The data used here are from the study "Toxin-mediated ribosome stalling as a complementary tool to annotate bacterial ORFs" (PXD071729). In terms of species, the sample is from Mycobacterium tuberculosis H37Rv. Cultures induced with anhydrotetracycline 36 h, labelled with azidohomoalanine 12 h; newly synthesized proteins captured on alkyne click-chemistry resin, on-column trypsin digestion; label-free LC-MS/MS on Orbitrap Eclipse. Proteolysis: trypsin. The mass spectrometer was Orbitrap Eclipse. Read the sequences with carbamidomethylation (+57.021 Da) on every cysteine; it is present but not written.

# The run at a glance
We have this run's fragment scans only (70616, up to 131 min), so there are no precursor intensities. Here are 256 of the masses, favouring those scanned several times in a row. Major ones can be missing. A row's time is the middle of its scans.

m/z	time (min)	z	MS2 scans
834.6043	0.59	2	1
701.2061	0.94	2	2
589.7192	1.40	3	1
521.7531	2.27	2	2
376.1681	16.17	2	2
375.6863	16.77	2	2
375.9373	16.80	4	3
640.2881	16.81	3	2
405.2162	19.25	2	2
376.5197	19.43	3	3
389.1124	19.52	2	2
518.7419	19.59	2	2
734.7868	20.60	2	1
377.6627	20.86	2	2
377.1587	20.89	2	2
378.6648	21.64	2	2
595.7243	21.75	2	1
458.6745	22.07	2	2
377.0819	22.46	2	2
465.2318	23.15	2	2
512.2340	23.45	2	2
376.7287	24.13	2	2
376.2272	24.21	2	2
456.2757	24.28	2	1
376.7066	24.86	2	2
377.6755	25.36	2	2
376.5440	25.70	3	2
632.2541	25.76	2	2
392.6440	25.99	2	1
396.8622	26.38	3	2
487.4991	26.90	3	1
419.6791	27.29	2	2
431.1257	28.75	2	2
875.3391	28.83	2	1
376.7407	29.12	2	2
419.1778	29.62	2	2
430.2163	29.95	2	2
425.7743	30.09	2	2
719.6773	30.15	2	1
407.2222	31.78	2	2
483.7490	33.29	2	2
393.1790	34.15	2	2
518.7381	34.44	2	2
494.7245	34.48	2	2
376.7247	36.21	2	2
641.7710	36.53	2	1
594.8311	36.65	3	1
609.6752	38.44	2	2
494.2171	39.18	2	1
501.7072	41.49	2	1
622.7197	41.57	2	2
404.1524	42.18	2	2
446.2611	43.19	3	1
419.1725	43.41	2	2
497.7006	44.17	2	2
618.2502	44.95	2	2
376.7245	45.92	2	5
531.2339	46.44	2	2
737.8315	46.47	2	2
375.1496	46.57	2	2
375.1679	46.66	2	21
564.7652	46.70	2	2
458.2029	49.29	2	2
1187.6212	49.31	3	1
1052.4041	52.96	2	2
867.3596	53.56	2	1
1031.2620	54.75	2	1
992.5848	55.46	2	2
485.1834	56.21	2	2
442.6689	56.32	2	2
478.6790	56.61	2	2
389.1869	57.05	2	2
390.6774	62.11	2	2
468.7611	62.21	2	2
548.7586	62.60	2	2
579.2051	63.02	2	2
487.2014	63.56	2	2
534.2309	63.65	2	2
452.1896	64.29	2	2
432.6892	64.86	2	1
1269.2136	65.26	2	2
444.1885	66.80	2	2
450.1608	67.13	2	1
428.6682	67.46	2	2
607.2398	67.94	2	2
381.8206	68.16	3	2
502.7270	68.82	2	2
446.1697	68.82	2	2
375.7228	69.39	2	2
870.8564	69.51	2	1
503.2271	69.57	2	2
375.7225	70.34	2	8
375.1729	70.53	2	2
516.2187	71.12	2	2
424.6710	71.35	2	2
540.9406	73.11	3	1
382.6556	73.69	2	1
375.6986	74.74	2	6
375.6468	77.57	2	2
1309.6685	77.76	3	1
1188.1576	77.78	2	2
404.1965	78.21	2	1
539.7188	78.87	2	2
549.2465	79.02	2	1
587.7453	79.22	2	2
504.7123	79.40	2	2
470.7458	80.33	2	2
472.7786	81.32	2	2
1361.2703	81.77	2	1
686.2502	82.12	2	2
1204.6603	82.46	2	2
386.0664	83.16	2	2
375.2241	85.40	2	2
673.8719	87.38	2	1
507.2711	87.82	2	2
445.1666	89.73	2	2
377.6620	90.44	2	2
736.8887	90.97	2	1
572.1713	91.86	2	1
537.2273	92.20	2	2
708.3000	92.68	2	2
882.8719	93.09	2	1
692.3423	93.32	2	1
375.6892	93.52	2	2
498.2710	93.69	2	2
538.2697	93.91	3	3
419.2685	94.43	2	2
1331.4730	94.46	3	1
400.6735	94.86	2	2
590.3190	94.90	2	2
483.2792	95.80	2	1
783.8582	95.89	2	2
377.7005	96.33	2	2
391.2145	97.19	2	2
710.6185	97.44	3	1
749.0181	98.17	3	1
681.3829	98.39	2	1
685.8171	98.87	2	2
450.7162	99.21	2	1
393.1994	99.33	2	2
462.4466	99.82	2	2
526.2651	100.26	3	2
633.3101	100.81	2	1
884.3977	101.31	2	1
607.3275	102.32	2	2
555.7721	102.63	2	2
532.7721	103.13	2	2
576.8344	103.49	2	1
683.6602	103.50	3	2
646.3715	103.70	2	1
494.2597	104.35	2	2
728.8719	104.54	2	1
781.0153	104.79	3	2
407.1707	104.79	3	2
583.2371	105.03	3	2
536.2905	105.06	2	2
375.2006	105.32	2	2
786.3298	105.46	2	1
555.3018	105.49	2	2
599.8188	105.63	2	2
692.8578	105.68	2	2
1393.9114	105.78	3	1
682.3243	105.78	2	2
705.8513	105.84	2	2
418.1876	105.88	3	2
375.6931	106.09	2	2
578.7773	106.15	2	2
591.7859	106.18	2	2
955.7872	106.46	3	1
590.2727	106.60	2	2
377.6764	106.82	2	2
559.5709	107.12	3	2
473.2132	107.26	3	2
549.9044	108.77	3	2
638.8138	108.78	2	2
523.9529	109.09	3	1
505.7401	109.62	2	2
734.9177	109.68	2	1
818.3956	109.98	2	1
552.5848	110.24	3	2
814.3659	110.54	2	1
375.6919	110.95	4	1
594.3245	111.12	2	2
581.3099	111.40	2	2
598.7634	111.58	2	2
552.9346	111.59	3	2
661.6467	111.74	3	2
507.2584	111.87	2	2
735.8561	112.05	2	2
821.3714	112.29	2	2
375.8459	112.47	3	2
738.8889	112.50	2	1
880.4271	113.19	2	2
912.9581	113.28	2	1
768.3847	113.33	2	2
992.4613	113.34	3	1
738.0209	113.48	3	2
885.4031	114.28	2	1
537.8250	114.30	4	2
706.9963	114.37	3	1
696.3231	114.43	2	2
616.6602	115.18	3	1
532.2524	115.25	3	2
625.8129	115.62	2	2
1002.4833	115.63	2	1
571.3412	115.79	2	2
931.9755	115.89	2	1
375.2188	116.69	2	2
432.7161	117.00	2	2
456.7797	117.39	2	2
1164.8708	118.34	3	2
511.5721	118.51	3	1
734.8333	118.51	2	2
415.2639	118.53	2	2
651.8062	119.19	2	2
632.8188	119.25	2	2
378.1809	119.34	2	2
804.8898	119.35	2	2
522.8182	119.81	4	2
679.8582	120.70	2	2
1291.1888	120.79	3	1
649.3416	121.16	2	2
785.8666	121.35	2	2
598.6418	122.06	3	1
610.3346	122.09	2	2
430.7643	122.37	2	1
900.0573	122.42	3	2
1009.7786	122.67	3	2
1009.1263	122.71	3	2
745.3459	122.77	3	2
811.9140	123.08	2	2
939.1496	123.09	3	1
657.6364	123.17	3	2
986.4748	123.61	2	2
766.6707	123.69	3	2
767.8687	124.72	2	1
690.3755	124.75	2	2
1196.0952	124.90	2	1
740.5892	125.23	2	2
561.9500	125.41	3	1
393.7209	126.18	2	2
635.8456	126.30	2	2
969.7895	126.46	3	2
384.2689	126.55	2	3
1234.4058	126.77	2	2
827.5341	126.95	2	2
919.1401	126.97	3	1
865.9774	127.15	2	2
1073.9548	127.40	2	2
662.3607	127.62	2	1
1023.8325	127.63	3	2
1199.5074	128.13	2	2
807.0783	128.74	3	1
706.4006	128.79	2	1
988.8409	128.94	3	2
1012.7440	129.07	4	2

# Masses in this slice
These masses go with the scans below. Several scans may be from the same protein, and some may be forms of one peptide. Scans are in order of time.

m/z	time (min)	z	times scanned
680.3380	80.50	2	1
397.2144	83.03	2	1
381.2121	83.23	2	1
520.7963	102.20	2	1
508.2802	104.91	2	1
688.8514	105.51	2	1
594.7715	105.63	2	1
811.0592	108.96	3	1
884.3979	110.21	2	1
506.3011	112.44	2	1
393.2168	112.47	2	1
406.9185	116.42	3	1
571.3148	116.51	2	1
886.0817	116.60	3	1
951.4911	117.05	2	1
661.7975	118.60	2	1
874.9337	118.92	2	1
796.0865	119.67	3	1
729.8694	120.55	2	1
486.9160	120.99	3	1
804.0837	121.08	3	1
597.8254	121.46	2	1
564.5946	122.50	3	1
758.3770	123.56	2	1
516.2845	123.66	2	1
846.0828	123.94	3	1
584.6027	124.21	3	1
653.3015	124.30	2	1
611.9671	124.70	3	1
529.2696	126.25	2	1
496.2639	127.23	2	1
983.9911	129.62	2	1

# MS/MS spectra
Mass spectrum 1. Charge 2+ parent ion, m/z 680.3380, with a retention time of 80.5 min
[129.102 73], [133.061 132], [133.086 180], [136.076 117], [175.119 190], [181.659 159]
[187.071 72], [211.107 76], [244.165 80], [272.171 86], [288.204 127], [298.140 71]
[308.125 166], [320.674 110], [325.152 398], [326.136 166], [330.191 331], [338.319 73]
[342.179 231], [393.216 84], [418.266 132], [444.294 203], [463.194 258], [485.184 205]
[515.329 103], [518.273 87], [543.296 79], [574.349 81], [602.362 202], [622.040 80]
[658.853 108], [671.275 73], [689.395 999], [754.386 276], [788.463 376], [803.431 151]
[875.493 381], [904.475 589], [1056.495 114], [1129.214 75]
Peptide candidates:
1. (pyro)-QVNCSVSSAGVLR (prob. 99%)
From: dTDP-4-dehydrorhamnose 3,5-epimerase (rmlC, P9WH11)
Explained peaks: 175.119 [y1], 211.107 [b2], 288.204 [y2], 308.125 [b3-NH3], 325.152 [b3], 444.294 [y4], 485.184 [b4], 515.329 [y5], 518.273 [y10++], 602.362 [y6], 671.275 [b6], 689.395 [y7], 788.463 [y8], 875.493 [y9]

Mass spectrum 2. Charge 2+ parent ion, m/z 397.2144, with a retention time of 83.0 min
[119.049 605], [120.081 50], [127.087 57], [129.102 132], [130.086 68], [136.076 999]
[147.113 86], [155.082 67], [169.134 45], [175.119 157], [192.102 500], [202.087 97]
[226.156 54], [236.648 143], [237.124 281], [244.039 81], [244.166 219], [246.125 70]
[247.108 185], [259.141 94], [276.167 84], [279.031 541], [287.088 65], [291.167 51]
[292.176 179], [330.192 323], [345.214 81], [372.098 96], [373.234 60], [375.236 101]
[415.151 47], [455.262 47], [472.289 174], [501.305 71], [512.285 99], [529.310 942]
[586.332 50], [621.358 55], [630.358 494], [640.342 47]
Peptide candidates:
1. YTGPVTR (prob. 99%)
From: Small ribosomal subunit protein uS4 (rpsD, P9WH35)
Explained peaks: 127.087 [internal GP-CO], 136.076 [immonium Y], 155.082 [internal GP], 175.119 [y1], 236.648 [y4++], 237.124 [a2], 247.108 [b2-H2O], 259.141 [y2-NH3], 276.167 [y2], 375.236 [y3], 455.262 [y4-NH3], 472.289 [y4], 512.285 [y5-NH3], 529.310 [y5], 630.358 [y6]

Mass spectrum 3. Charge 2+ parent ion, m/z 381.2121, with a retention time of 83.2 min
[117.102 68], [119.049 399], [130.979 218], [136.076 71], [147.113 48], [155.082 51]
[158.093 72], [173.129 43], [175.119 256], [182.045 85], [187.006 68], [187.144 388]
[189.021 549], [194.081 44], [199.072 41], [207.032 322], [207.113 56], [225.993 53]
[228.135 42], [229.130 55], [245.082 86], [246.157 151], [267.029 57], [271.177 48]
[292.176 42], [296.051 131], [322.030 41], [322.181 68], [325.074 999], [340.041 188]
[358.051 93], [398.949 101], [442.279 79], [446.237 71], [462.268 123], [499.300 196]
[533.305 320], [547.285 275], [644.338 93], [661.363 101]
Peptide candidates:
1. TLTAEAR (prob. 99%)
From: Probable uroporphyrin-III C-methyltransferase HemD (Uroporphyrinogen III methylase) (Urogen III methylase) (SUMT) (Urogen III methylase) (UROM) (hemD, Q6MX34)
Explained peaks: 158.093 [y1-NH3], 175.119 [y1], 187.144 [a2], 229.130 [y2-NH3], 246.157 [y2], 446.237 [y4], 547.285 [y5]

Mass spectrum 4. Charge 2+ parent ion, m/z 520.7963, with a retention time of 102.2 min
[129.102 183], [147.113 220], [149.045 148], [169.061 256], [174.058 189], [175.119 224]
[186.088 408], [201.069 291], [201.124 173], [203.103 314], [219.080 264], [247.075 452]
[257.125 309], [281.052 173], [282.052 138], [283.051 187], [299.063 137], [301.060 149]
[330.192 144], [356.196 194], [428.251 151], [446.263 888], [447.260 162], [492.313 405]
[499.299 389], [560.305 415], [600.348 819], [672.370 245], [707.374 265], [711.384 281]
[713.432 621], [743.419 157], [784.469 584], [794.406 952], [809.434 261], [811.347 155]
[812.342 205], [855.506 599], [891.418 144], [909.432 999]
Peptide candidates:
1. GQAALTGPVAR (prob. 99%)
From: Conserved hypothetical alanine and leucine rich protein (Rv3603c, O06279)
Explained peaks: 169.061 [b2-NH3], 175.119 [y1], 186.088 [b2], 257.125 [b3], 499.299 [y5], 600.348 [y6], 713.432 [y7], 784.469 [y8], 855.506 [y9]
Looks chimeric with: MDSFNPTTK, 2+, precursor 520.74. Ions: 147.113 [y1], 247.075 [b2], 446.263 [y4], 560.305 [y5], 707.374 [y6], 794.406 [y7], 909.432 [y8]

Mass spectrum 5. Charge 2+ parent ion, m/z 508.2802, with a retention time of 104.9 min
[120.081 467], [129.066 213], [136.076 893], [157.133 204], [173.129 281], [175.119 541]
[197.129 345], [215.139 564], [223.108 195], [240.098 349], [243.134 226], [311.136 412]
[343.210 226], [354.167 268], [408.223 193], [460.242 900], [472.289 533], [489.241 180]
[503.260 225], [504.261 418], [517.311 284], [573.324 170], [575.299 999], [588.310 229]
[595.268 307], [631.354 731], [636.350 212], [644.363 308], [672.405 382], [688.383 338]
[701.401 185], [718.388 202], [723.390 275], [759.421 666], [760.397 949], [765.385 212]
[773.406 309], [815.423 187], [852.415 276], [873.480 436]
Peptide candidates:
1. AALENTLQR (prob. 99%)
From: Conserved hypothetical alanine and leucine rich protein (Rv3603c, O06279)
Explained peaks: 175.119 [y1], 517.311 [y4], 631.354 [y5], 760.397 [y6], 873.480 [y7]
Looks chimeric with: EQAIATMPR, 2+, precursor 508.76. Ions: 504.261 [y4], 575.299 [y5], 688.383 [y6], 759.421 [y7]

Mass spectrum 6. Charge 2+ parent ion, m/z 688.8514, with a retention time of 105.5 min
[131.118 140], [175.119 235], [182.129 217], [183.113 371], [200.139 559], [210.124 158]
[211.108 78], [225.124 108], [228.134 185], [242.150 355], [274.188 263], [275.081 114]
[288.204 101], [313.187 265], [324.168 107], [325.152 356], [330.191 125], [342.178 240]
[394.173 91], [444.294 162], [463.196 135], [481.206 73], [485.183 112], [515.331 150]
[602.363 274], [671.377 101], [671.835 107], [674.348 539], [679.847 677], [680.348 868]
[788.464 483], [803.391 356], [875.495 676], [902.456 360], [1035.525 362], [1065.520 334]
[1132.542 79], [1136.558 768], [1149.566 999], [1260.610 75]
Against scan 1, the neutral mass is about 17.03 Da heavier. Recurring here: that scan's y1, y2, y4, y5, y6, y8 and y9. Moved by the same mass: scan 1's b2 to 228.134, b3 to 342.178.
Peptide candidates:
1. QVNCSVSSAGVLR (prob. 99%)
From: dTDP-4-dehydrorhamnose 3,5-epimerase (rmlC, P9WH11)
Explained peaks: 175.119 [y1], 200.139 [a2], 210.124 [b2-H2O], 211.108 [b2-NH3], 228.134 [b2], 275.081 [internal NC], 288.204 [y2], 324.168 [b3-H2O], 325.152 [b3-NH3], 342.178 [b3], 444.294 [y4], 485.183 [b4-NH3], 515.331 [y5], 602.363 [y6], 679.847 [precursor-H2O++], 680.348 [precursor-H2O++ iso1], 788.464 [y8], 875.495 [y9], 1035.525 [y10], 1132.542 [y11-NH3], 1149.566 [y11]
Looks chimeric with: LQAYVEPSTDVR, 2+, precursor 689.35. Ions: 242.150 [b2], 274.188 [y2], 313.187 [b3], 674.348 [y6], 803.391 [y7], 902.456 [y8], 1065.520 [y9], 1136.558 [y10]

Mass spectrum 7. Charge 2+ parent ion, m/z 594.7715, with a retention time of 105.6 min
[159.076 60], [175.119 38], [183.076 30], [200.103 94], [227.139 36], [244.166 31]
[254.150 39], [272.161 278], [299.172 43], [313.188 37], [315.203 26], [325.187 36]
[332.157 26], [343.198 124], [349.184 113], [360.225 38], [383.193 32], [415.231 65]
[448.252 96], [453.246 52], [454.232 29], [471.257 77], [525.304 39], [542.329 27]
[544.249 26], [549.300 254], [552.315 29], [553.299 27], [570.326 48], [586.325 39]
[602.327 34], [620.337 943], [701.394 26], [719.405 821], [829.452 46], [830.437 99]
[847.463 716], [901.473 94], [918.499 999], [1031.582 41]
Peptide candidates:
1. TPEAM(ox)FSYAR (prob. 60%)
From: N5-carboxyaminoimidazole ribonucleotide mutase (purE, P9WHM1), if the peptide is right
Explained peaks: 175.119 [y1], 544.249 [y9++]

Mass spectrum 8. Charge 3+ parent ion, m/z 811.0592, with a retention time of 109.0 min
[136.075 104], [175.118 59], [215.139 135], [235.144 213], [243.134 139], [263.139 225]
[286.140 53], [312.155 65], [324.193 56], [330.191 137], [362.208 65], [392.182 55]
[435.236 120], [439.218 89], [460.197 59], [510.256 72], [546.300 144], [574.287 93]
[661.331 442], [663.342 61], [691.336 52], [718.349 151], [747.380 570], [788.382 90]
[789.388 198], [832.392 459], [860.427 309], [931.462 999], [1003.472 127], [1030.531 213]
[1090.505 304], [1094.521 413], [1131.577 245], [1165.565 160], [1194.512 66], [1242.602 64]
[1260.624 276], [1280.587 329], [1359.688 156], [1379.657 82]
Peptide candidates:
1. INQETVSLDANGVSGSASYYEVK (prob. 60%)
From: Alanine and proline-rich secreted protein Apa (apa, P9WIR7), if the peptide is right
Explained peaks: 136.075 [immonium Y], 788.382 [y6], 1003.472 [y9], 1090.505 [y10], 1242.602 [b12]
Looks chimeric with: VYVETVAAQPEPYR, 2+, precursor 811.42. Ions: 175.118 [y1], 263.139 [b2], 362.208 [b3], 435.236 [y3], 661.331 [y5], 789.388 [y6], 860.427 [y7], 931.462 [y8], 1030.531 [y9], 1131.577 [y10], 1260.624 [y11], 1359.688 [y12]

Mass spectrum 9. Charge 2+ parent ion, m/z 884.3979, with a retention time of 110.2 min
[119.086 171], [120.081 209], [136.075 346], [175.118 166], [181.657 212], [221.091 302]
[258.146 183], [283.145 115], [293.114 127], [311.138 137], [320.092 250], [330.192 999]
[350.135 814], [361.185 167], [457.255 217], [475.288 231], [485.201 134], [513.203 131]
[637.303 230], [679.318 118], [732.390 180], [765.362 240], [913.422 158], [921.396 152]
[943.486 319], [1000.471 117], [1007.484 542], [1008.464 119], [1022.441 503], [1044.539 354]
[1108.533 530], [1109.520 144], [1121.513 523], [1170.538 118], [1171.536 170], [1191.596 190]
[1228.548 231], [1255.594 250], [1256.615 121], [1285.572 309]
Peptide candidates:
1. YGEYFTGAM(ox)GAESIQK (prob. 90%)
From: DNA-directed RNA polymerase subunit beta' (rpoC, P9WGY7)
Explained peaks: 120.081 [immonium F], 136.075 [immonium Y], 221.091 [b2], 258.146 [y2-NH3], 350.135 [b3], 475.288 [y4], 485.201 [a4], 513.203 [b4], 732.390 [y7], 943.486 [y10-CH4SO], 1007.484 [y10], 1044.539 [y11-CH4SO], 1108.533 [y11], 1191.596 [y12-CH4SO], 1255.594 [y12]

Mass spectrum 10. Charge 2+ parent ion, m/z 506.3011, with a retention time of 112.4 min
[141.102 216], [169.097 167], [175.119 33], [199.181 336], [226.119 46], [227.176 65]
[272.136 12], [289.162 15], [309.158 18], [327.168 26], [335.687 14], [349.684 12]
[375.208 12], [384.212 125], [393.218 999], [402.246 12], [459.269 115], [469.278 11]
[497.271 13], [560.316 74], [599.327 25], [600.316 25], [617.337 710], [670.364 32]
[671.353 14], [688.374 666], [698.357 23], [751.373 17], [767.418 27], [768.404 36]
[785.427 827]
Peptide candidates:
1. LIPAGTGINR (prob. 99%)
From: DNA-directed RNA polymerase subunit beta' (rpoC, P9WGY7)
Explained peaks: 141.102 [internal PA-CO], 169.097 [internal PA], 175.119 [y1], 199.181 [a2], 226.119 [internal PAG], 227.176 [b2], 272.136 [y2-NH3], 289.162 [y2], 327.168 [internal PAGT], 335.687 [y7-H2O++], 384.212 [y8-H2O++], 393.218 [y8++], 402.246 [y3], 459.269 [y4], 497.271 [internal PAGTGI], 560.316 [y5], 599.327 [y6-H2O], 600.316 [y6-NH3], 617.337 [y6], 670.364 [y7-H2O], 671.353 [y7-NH3], 688.374 [y7], 767.418 [y8-H2O], 768.404 [y8-NH3], 785.427 [y8]

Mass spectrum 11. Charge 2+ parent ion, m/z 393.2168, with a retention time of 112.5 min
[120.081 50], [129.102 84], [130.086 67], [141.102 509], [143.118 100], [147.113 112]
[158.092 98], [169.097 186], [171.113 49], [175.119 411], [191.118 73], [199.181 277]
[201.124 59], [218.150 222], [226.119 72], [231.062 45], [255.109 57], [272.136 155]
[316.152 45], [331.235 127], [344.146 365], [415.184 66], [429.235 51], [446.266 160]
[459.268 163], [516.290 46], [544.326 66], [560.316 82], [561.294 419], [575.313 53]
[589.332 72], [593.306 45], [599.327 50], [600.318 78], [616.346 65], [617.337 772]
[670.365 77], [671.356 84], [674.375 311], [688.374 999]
Relative to scan 10, this peptide measures about 226.17 Da lighter. The peaks in common include that scan's y1, y4, y5, y6 and y7.
Peptide candidates:
1. PAGTGINR (prob. 99%)
From: DNA-directed RNA polymerase subunit beta' (rpoC, P9WGY7)
Explained peaks: 141.102 [a2], 143.118 [internal GI-CO], 158.092 [y1-NH3], 169.097 [b2], 171.113 [internal GI], 175.119 [y1], 226.119 [b3], 272.136 [y2-NH3], 459.268 [y4], 560.316 [y5], 593.306 [b7-H2O], 599.327 [y6-H2O], 617.337 [y6], 670.365 [y7-H2O], 688.374 [y7]

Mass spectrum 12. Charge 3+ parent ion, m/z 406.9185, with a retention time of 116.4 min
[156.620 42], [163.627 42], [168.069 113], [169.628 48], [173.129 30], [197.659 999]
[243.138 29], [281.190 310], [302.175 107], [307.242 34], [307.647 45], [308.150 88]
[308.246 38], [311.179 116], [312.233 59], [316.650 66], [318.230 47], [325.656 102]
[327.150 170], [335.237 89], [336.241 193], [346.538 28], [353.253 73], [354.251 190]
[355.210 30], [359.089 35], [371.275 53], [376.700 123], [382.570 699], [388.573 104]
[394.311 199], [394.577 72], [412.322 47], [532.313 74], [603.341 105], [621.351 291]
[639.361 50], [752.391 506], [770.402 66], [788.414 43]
Peptide candidates: none found

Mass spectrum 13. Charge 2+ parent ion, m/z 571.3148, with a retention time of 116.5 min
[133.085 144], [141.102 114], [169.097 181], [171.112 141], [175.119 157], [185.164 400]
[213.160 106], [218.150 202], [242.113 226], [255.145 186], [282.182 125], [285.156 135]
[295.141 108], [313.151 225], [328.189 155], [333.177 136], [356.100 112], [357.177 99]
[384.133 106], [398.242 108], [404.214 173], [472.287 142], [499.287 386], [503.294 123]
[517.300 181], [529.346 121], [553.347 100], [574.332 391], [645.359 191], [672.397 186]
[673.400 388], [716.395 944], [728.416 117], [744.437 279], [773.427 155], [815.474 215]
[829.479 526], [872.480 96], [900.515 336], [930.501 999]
Peptide candidates:
1. SGPALAQIADAK (prob. 99%)
From: Transcriptional regulator WhiB1 (whiB1, P9WF43)
Explained peaks: 218.150 [y2], 242.113 [b3], 282.182 [internal PAL], 285.156 [a4], 295.141 [b4-H2O], 313.151 [b4], 333.177 [y3], 404.214 [y4], 499.287 [y10++], 517.300 [y5], 645.359 [y6], 716.395 [y7], 829.479 [y8], 900.515 [y9]

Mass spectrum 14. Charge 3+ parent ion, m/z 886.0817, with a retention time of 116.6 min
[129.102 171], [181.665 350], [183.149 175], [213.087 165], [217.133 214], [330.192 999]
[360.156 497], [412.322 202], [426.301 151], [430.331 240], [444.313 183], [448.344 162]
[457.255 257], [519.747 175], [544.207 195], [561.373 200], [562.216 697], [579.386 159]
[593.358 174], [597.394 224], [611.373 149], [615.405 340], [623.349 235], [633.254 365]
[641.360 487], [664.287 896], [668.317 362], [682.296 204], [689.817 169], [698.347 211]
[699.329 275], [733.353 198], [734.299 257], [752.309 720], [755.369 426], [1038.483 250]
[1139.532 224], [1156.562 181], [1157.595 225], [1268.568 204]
Peptide candidates:
1. KPDAAGSAGPDATEQIGAGPIPFDSDAT (prob. 60%)
From: Sec-independent protein translocase protein TatB (tatB, P9WG99), if the peptide is right
Explained peaks: 360.156 [internal PFD], 519.747 [b12++], 562.216 [internal PFDSD], 633.254 [internal PFDSDA], 689.817 [b15-H2O++], 698.347 [b8], 734.299 [y7-H2O], 752.309 [y7], 755.369 [b9], 1038.483 [b12], 1139.532 [b13], 1268.568 [b14]

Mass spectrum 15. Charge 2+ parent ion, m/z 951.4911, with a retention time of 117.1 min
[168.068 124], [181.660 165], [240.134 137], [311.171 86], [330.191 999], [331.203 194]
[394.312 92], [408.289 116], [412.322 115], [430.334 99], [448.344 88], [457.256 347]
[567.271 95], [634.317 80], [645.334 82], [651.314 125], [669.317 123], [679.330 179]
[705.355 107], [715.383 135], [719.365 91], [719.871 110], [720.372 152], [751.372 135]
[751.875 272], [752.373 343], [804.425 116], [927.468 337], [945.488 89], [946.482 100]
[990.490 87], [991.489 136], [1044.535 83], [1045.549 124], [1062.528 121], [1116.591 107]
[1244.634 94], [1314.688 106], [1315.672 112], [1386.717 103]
Peptide candidates:
1. VGTVVYAVADPN(deam)GIAGGGAGR (prob. 55%)
From: Riboflavin biosynthesis protein RibD (ribD, P9WPH1), if the peptide is right
Explained peaks: 240.134 [b3-H2O], 715.383 [y9], 927.468 [y11], 1244.634 [b13]

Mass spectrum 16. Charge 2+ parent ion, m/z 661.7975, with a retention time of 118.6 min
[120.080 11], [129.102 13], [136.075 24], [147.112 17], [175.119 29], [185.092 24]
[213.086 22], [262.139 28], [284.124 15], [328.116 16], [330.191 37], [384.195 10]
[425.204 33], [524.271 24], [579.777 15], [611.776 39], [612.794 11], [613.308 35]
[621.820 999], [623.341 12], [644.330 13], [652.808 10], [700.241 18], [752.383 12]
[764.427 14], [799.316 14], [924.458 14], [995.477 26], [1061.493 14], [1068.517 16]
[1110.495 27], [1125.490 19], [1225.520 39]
Peptide candidates:
1. PDDGGEEVVYDK (prob. 90%)
From: DNA-directed RNA polymerase subunit beta' (rpoC, P9WGY7)
Explained peaks: 129.102 [y1-H2O], 136.075 [immonium Y], 147.112 [y1], 185.092 [a2], 213.086 [b2], 262.139 [y2], 328.116 [b3], 425.204 [y3], 524.271 [y4], 623.341 [y5], 700.241 [b7], 752.383 [y6], 799.316 [b8], 995.477 [y9], 1110.495 [y10], 1225.520 [y11]

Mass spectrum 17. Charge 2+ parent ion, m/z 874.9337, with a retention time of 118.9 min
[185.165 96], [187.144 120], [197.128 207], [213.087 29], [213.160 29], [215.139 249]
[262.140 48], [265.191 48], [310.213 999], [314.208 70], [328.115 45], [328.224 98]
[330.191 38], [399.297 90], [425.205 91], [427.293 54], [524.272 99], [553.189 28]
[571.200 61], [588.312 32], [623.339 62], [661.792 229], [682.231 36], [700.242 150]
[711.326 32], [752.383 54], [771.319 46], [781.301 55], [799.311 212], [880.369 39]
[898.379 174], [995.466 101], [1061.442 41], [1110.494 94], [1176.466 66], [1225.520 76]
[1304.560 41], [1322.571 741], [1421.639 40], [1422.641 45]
Relative to scan 16, the neutral mass is about 426.27 Da heavier. Recurring here: scan 16's y2, y3, y4, y5, y6, y9, y10 and y11.
Peptide candidates:
1. ITIVPDDGGEEVVYDK (prob. 99%)
From: DNA-directed RNA polymerase subunit beta' (rpoC, P9WGY7)
Explained peaks: 185.165 [internal IV-CO], 187.144 [a2], 197.128 [b2-H2O], 213.087 [internal PD], 213.160 [internal IV], 215.139 [b2], 262.140 [y2], 310.213 [b3-H2O], 314.208 [internal TIV], 328.115 [internal PDD], 328.224 [b3], 399.297 [a4], 425.205 [y3], 427.293 [b4], 524.272 [y4], 571.200 [internal PDDGGE], 623.339 [y5], 661.792 [y12++], 711.326 [y13++], 752.383 [y6], 995.466 [y9], 1110.494 [y10], 1225.520 [y11], 1304.560 [y12-H2O], 1322.571 [y12], 1421.639 [y13], 1422.641 [y13 iso1]

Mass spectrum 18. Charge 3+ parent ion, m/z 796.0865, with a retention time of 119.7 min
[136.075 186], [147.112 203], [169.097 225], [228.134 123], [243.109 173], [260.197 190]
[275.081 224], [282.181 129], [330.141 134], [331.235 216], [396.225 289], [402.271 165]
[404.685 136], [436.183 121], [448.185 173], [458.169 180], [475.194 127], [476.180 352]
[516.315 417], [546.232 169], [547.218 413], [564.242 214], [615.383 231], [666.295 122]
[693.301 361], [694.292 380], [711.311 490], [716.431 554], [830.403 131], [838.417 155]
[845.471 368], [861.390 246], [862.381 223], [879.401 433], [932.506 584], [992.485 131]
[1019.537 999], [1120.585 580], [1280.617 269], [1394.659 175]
Peptide candidates:
1. LEGDISNTPQTVATGSATLLVGNK (prob. 60%)
From: Lipoprotein LprA (lprA, P9WK55), if the peptide is right
Explained peaks: 147.112 [y1], 830.403 [b8]
Looks chimeric with: QNSYAFPAINCTSSETVNAAIK, 3+, precursor 796.05. Ions: 243.109 [b2], 260.197 [y2], 330.141 [b3], 331.235 [y3], 402.271 [y4], 516.315 [y5], 564.242 [b5], 615.383 [y6], 711.311 [b6], 716.431 [y7], 845.471 [y8], 879.401 [b8], 932.506 [y9], 992.485 [b9], 1019.537 [y10], 1120.585 [y11], 1280.617 [y12], 1394.659 [y13]

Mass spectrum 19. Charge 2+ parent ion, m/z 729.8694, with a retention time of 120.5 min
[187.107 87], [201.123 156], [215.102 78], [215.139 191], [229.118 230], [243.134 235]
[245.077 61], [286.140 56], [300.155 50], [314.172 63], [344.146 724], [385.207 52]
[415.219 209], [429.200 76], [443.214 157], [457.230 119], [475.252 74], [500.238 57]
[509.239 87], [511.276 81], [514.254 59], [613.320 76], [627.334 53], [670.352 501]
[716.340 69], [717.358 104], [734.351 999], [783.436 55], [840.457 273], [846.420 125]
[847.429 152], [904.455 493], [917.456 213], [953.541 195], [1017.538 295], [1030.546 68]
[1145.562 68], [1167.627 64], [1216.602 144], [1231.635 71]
Peptide candidates:
1. LEADLAELEAEGAK (prob. 90%)
From: DNA-directed RNA polymerase subunit beta' (rpoC, P9WGY7)
Explained peaks: 201.123 [y2-NH3], 215.139 [a2], 243.134 [b2], 300.155 [internal ADL], 314.172 [b3], 429.200 [b4], 475.252 [y5], 613.320 [b6], 846.420 [y8], 917.456 [y9], 1030.546 [y10], 1145.562 [y11], 1216.602 [y12]
Looks chimeric with: VEDVLGLPQNTM(ox)K, 2+, precursor 730.38. Ions: 229.118 [b2], 344.146 [b3], 443.214 [b4], 509.239 [y4], 734.351 [y6], 847.429 [y7], 904.455 [y8], 1017.538 [y9], 1231.635 [y11]

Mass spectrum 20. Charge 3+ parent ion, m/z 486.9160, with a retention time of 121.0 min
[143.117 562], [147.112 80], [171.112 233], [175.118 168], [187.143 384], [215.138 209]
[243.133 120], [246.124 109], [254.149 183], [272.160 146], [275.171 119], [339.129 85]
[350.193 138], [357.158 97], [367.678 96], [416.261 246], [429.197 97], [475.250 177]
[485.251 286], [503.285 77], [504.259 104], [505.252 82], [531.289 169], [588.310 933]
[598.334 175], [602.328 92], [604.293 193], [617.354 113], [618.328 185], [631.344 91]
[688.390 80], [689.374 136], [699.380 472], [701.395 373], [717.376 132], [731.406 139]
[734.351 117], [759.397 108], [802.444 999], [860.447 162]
Same neutral mass as scan 19, in a different charge state and at about the same time. Recurring here: scan 19's b2, b4 and y5.
Peptide candidates:
1. LEADLAELEAEGAK (prob. 99%)
From: DNA-directed RNA polymerase subunit beta' (rpoC, P9WGY7)
Explained peaks: 147.112 [y1], 215.138 [a2], 243.133 [b2], 275.171 [y3], 429.197 [b4], 475.250 [y5], 604.293 [y6], 717.376 [y7]
Looks chimeric with: AVTLGDLQR, 2+, precursor 486.78. Ions: 171.112 [b2], 175.118 [y1], 272.160 [b3], 416.261 [y3], 531.289 [y4], 588.310 [y5], 701.395 [y6], 802.444 [y7]

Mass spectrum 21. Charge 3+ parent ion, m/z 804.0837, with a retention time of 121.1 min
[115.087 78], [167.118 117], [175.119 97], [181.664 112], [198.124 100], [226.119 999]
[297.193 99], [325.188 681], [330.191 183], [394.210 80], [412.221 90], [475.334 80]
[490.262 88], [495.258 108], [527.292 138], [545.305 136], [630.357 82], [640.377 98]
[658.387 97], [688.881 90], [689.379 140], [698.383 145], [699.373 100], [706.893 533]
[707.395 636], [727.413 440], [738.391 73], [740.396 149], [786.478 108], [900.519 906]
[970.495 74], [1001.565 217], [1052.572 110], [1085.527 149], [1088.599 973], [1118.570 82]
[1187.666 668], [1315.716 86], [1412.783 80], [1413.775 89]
Peptide candidates:
1. AALSGGELLGQQTVDDQPGGIVER (prob. 90%)
From: Conserved hypothetical alanine and leucine rich protein (Rv3603c, O06279)
Explained peaks: 115.087 [a2], 175.119 [y1], 325.188 [b4-H2O], 630.357 [y6], 699.373 [b8], 727.413 [y7], 970.495 [y9], 1085.527 [y10]

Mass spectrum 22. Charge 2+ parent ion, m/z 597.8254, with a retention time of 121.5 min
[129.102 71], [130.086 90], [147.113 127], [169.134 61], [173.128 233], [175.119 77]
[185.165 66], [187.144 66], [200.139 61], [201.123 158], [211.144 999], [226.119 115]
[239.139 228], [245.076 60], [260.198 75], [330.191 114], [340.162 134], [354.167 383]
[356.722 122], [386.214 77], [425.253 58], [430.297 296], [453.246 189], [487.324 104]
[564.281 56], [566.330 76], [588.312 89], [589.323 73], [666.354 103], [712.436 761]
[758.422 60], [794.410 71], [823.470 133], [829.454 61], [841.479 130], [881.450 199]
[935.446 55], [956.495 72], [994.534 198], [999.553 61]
Peptide candidates:
1. TVLSQGSYLAR (prob. 99%)
From: Medium/long-chain-fatty-acid--[acyl-carrier-protein] ligase MbtM (mbtM, P9WQ41)
Explained peaks: 173.128 [a2], 175.119 [y1], 201.123 [b2], 589.323 [precursor-NH3++], 666.354 [y6], 794.410 [y7], 881.450 [y8], 994.534 [y9]

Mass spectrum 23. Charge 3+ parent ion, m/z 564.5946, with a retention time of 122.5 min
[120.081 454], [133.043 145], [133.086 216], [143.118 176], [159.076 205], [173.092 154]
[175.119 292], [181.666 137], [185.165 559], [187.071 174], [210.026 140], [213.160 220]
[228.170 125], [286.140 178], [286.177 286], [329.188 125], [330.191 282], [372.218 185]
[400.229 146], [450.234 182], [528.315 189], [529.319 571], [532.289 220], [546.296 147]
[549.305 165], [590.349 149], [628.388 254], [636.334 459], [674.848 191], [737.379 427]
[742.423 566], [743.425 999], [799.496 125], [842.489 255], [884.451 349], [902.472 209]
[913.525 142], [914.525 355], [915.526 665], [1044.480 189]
Peptide candidates:
1. TGGFDAVCFTSSSTVR (prob. 90%)
From: Probable uroporphyrin-III C-methyltransferase HemD (Uroporphyrinogen III methylase) (Urogen III methylase) (SUMT) (Urogen III methylase) (UROM) (hemD, Q6MX34)
Explained peaks: 120.081 [immonium F], 133.043 [immonium C(cam)], 159.076 [b2], 175.119 [y1], 286.140 [internal DAV], 549.305 [y5], 636.334 [y6], 737.379 [y7], 884.451 [y8], 1044.480 [y9]

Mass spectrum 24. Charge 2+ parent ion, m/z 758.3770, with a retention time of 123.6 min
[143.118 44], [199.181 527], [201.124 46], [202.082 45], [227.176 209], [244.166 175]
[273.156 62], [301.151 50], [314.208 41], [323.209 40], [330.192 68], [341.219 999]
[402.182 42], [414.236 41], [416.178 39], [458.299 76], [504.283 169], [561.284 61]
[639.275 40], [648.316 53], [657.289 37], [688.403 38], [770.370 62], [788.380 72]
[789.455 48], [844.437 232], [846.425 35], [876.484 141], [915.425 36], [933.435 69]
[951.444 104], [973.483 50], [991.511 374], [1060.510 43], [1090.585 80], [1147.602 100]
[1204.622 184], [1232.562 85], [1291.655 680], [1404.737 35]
Peptide candidates:
1. GILN(deam)GSEPVSPASMR (prob. 90%)
From: Long-chain-fatty-acid--AMP ligase FadD32 (fadD32, O53580)
Explained peaks: 143.118 [a2], 561.284 [y5], 648.316 [y6], 844.437 [y8], 973.483 [y9], 1060.510 [y10], 1232.562 [y12]

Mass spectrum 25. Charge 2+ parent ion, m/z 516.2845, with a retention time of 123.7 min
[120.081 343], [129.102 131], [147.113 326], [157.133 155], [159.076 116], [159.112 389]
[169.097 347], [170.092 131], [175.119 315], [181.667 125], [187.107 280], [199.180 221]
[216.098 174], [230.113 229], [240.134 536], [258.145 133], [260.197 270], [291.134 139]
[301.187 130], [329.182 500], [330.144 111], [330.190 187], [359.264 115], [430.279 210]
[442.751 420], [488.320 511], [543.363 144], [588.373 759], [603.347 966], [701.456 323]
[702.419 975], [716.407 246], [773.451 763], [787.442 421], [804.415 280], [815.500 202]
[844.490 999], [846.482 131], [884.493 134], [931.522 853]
Peptide candidates:
1. FPANTNLVR (prob. 90%)
From: Long-chain-fatty-acid--AMP ligase FadD32 (fadD32, O53580)
Explained peaks: 120.081 [immonium F], 175.119 [y1], 442.751 [y8++], 716.407 [y6], 787.442 [y7], 884.493 [y8]

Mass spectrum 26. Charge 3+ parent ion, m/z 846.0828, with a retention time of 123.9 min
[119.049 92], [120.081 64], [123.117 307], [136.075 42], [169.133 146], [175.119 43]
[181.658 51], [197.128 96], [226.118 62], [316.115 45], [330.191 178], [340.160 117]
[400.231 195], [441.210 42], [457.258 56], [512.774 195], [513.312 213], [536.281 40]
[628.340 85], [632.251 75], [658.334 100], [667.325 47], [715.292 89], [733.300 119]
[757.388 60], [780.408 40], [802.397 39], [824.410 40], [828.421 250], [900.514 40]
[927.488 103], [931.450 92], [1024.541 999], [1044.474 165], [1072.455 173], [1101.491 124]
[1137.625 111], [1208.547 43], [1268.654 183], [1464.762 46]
Peptide candidates:
1. AEDTSGATPQNPVMLPVAEDIPAGR (prob. 99%)
From: Molybdopterin molybdenumtransferase 2 (moaE2, P9WJQ5)
Explained peaks: 169.133 [internal PV-CO], 175.119 [y1], 197.128 [internal PV], 226.118 [internal PQ], 316.115 [b3], 340.160 [internal PQN], 400.231 [y4], 441.210 [internal TPQN], 512.774 [y10++], 513.312 [y5], 536.281 [internal PQNPV], 628.340 [y6], 632.251 [b7], 667.325 [internal PQNPVM], 715.292 [b8-H2O], 733.300 [b8], 757.388 [y7], 828.421 [y8], 927.488 [y9], 1024.541 [y10], 1072.455 [b11], 1137.625 [y11], 1268.654 [y12]

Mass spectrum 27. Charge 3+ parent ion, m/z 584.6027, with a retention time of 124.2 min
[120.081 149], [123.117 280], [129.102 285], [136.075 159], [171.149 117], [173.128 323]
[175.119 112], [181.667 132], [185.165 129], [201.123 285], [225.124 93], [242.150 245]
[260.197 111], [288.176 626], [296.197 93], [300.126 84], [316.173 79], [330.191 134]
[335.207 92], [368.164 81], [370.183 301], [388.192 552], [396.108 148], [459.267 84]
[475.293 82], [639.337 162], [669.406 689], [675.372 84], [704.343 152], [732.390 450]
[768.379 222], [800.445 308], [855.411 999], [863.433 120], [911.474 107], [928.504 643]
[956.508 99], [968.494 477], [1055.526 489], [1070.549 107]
Peptide candidates:
1. YGEYFTGAMGAESIQK (prob. 90%)
From: DNA-directed RNA polymerase subunit beta' (rpoC, P9WGY7)
Explained peaks: 120.081 [immonium F], 129.102 [y1-H2O], 136.075 [immonium Y], 475.293 [y4], 675.372 [y6], 732.390 [y7], 863.433 [y8]
Looks chimeric with: LSISETYDLK, 2+, precursor 584.81. Ions: 201.123 [b2], 260.197 [y2], 639.337 [y5], 768.379 [y6], 855.411 [y7], 968.494 [y8], 1055.526 [y9]

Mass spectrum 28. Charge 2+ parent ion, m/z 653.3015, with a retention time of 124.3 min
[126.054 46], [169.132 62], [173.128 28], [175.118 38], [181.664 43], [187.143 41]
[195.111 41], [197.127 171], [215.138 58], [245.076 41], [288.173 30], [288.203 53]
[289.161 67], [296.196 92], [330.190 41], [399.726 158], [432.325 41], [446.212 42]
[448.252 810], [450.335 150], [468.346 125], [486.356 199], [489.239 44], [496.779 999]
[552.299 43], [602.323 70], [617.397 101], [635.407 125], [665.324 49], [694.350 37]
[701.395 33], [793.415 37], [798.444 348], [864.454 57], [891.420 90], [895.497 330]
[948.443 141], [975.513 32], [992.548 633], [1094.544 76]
Peptide candidates:
1. EDIGPEFDDLR (prob. 90%)
From: Sec-independent protein translocase protein TatB (tatB, P9WG99)
Explained peaks: 175.118 [y1], 245.076 [b2], 288.203 [y2], 446.212 [y7++], 665.324 [y5], 891.420 [y7], 948.443 [y8]
Looks chimeric with: LTVPPPVIAENR, 2+, precursor 653.38. Ions: 215.138 [b2], 289.161 [y2], 489.239 [y4], 602.323 [y5], 701.395 [y6], 798.444 [y7], 895.497 [y8], 992.548 [y9]

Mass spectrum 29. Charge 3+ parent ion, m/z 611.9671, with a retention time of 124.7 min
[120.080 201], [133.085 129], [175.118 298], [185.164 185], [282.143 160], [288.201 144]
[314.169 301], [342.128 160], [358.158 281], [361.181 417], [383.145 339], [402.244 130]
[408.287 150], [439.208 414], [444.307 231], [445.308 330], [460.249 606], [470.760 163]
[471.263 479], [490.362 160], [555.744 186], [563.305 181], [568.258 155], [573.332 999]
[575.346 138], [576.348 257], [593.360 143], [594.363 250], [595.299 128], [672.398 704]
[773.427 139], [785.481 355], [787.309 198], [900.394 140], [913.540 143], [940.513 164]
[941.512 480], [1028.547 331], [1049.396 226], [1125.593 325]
Peptide candidates:
1. FDPEDTSEQLVIVGER (prob. 90%)
From: Long-chain-fatty-acid--AMP ligase FadD32 (fadD32, O53580)
Explained peaks: 120.080 [immonium F], 175.118 [y1], 342.128 [internal DPE], 361.181 [y3], 460.249 [y4], 573.332 [y5], 672.398 [y6], 785.481 [y7], 913.540 [y8], 1049.396 [b9]

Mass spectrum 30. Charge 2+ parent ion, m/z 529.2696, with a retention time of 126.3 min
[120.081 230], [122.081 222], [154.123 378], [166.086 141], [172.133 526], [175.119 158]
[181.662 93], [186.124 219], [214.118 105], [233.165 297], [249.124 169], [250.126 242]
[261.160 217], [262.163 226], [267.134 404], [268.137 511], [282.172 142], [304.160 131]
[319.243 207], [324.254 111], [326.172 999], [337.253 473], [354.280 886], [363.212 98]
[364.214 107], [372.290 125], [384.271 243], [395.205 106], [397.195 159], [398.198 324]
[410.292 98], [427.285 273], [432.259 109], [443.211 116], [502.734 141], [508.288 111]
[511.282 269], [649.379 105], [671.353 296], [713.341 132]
Peptide candidates:
1. ASDLYLGYR (prob. 90%)
From: DAPG hydrolase PhiG domain-containing protein (Rv1775, O33178)
Explained peaks: 175.119 [y1], 395.205 [y3], 508.288 [y4], 671.353 [y5]

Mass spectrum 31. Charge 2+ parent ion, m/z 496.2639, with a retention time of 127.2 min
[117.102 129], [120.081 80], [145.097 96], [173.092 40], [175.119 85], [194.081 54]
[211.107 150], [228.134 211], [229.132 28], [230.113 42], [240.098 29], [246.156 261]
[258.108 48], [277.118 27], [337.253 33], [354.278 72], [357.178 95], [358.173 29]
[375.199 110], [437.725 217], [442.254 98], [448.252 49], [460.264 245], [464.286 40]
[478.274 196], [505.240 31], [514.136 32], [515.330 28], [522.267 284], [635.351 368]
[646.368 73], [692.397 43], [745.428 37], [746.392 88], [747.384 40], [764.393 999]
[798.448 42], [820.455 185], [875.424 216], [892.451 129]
Peptide candidates:
1. VQELFEAR (prob. 99%)
From: DNA-directed RNA polymerase subunit beta' (rpoC, P9WGY7)
Explained peaks: 120.081 [immonium F], 175.119 [y1], 211.107 [b2-NH3], 228.134 [b2], 229.132 [y2-NH3], 240.098 [internal QE-H2O], 246.156 [y2], 258.108 [internal QE], 277.118 [internal FE], 357.178 [b3], 358.173 [y3-NH3], 375.199 [y3], 437.725 [y7-H2O++], 505.240 [y4-NH3], 522.267 [y4], 635.351 [y5], 764.393 [y6], 875.424 [y7-NH3], 892.451 [y7]
Looks chimeric with: TAGAVEFGIK, 2+, precursor 496.77. Ions: 173.092 [b2], 230.113 [b3], 464.286 [y4], 692.397 [y6], 820.455 [y8]

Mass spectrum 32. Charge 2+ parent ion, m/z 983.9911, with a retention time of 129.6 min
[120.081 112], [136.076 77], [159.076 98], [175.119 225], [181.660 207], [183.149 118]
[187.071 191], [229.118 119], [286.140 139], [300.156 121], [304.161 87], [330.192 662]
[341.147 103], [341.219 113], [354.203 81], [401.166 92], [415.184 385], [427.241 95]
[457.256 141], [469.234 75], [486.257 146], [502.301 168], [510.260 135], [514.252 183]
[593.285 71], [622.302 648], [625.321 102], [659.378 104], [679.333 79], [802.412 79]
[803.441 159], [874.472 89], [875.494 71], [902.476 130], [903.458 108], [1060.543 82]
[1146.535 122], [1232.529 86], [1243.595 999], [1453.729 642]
Peptide candidates:
1. GELDVPLPGGETANDVLDR (prob. 99%)
From: Probable phosphoglycerate mutase (Phosphoglyceromutase) (Phosphoglycerate phosphomutase) (Rv3837c, P96241)
Explained peaks: 159.076 [a2], 175.119 [y1], 187.071 [b2], 229.118 [internal LD], 300.156 [b3], 341.147 [internal PGGE], 415.184 [b4], 486.257 [a5], 502.301 [y4], 514.252 [b5], 622.302 [y12++], 802.412 [y7], 803.441 [b8-H2O], 903.458 [y8], 1146.535 [y11], 1243.595 [y12], 1453.729 [y14]

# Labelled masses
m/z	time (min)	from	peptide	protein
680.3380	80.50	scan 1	(pyro)-QVNCSVSSAGVLR	rmlC
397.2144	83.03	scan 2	YTGPVTR	rpsD
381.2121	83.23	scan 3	TLTAEAR	hemD
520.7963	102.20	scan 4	GQAALTGPVAR	Conserved hypothetical alanine and leucine rich protein (O06279)
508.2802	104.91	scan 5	AALENTLQR	Conserved hypothetical alanine and leucine rich protein (O06279)
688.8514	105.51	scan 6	QVNCSVSSAGVLR	rmlC
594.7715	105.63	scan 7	TPEAM(ox)FSYAR (uncertain)	purE, if the peptide is right
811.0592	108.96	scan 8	INQETVSLDANGVSGSASYYEVK (uncertain)	apa, if the peptide is right
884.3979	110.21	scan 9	YGEYFTGAM(ox)GAESIQK	rpoC
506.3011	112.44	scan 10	LIPAGTGINR	rpoC
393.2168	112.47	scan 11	PAGTGINR	rpoC
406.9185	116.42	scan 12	unknown	-
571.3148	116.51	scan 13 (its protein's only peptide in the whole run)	SGPALAQIADAK	whiB1 (rests on one peptide)
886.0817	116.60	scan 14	KPDAAGSAGPDATEQIGAGPIPFDSDAT (uncertain)	tatB, if the peptide is right
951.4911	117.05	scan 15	VGTVVYAVADPN(deam)GIAGGGAGR (uncertain)	ribD, if the peptide is right
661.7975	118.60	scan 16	PDDGGEEVVYDK	rpoC
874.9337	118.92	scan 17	ITIVPDDGGEEVVYDK	rpoC
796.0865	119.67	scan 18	LEGDISNTPQTVATGSATLLVGNK (uncertain)	lprA, if the peptide is right
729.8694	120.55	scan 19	LEADLAELEAEGAK	rpoC
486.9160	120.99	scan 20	LEADLAELEAEGAK	rpoC
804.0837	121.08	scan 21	AALSGGELLGQQTVDDQPGGIVER	Conserved hypothetical alanine and leucine rich protein (O06279)
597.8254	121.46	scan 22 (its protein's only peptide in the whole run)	TVLSQGSYLAR	mbtM (rests on one peptide)
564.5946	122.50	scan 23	TGGFDAVCFTSSSTVR	hemD
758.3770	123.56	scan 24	GILN(deam)GSEPVSPASMR	fadD32
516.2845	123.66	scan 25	FPANTNLVR	fadD32
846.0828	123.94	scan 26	AEDTSGATPQNPVMLPVAEDIPAGR	moaE2
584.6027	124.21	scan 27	YGEYFTGAMGAESIQK	rpoC
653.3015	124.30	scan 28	EDIGPEFDDLR	tatB
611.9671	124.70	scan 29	FDPEDTSEQLVIVGER	fadD32
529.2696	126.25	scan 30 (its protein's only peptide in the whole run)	ASDLYLGYR	DAPG hydrolase PhiG domain-containing protein (O33178) (rests on one peptide)
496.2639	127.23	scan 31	VQELFEAR	rpoC
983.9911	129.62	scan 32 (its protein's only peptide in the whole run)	GELDVPLPGGETANDVLDR	Probable phosphoglycerate mutase (Phosphoglyceromutase) (Phosphoglycerate phosphomutase) (P96241) (rests on one peptide)

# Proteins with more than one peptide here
- Scans 3 and 23: 2 peptides of Probable uroporphyrin-III C-methyltransferase HemD (Uroporphyrinogen III methylase) (Urogen III methylase) (SUMT) (Urogen III methylase) (UROM) (hemD, Q6MX34). These scans cover residues 111-117 and 478-493 of its 565 residues.
- Scans 4, 5 and 21: 3 peptides of Conserved hypothetical alanine and leucine rich protein (Rv3603c, O06279). These scans cover residues 206-229 and 237-256 of its 303 residues.
- Scans 9, 10, 11, 16, 17, 19, 20, 27 and 31: 7 peptides of DNA-directed RNA polymerase subunit beta' (rpoC, P9WGY7). These scans cover residues 177-190, 248-263, 1031-1038, 1064-1079 and 1257-1266 of its 1316 residues.
- Scans 24, 25 and 29: 3 peptides of Long-chain-fatty-acid--AMP ligase FadD32 (fadD32, O53580). These scans cover residues 23-31, 316-330 and 547-562 of its 637 residues.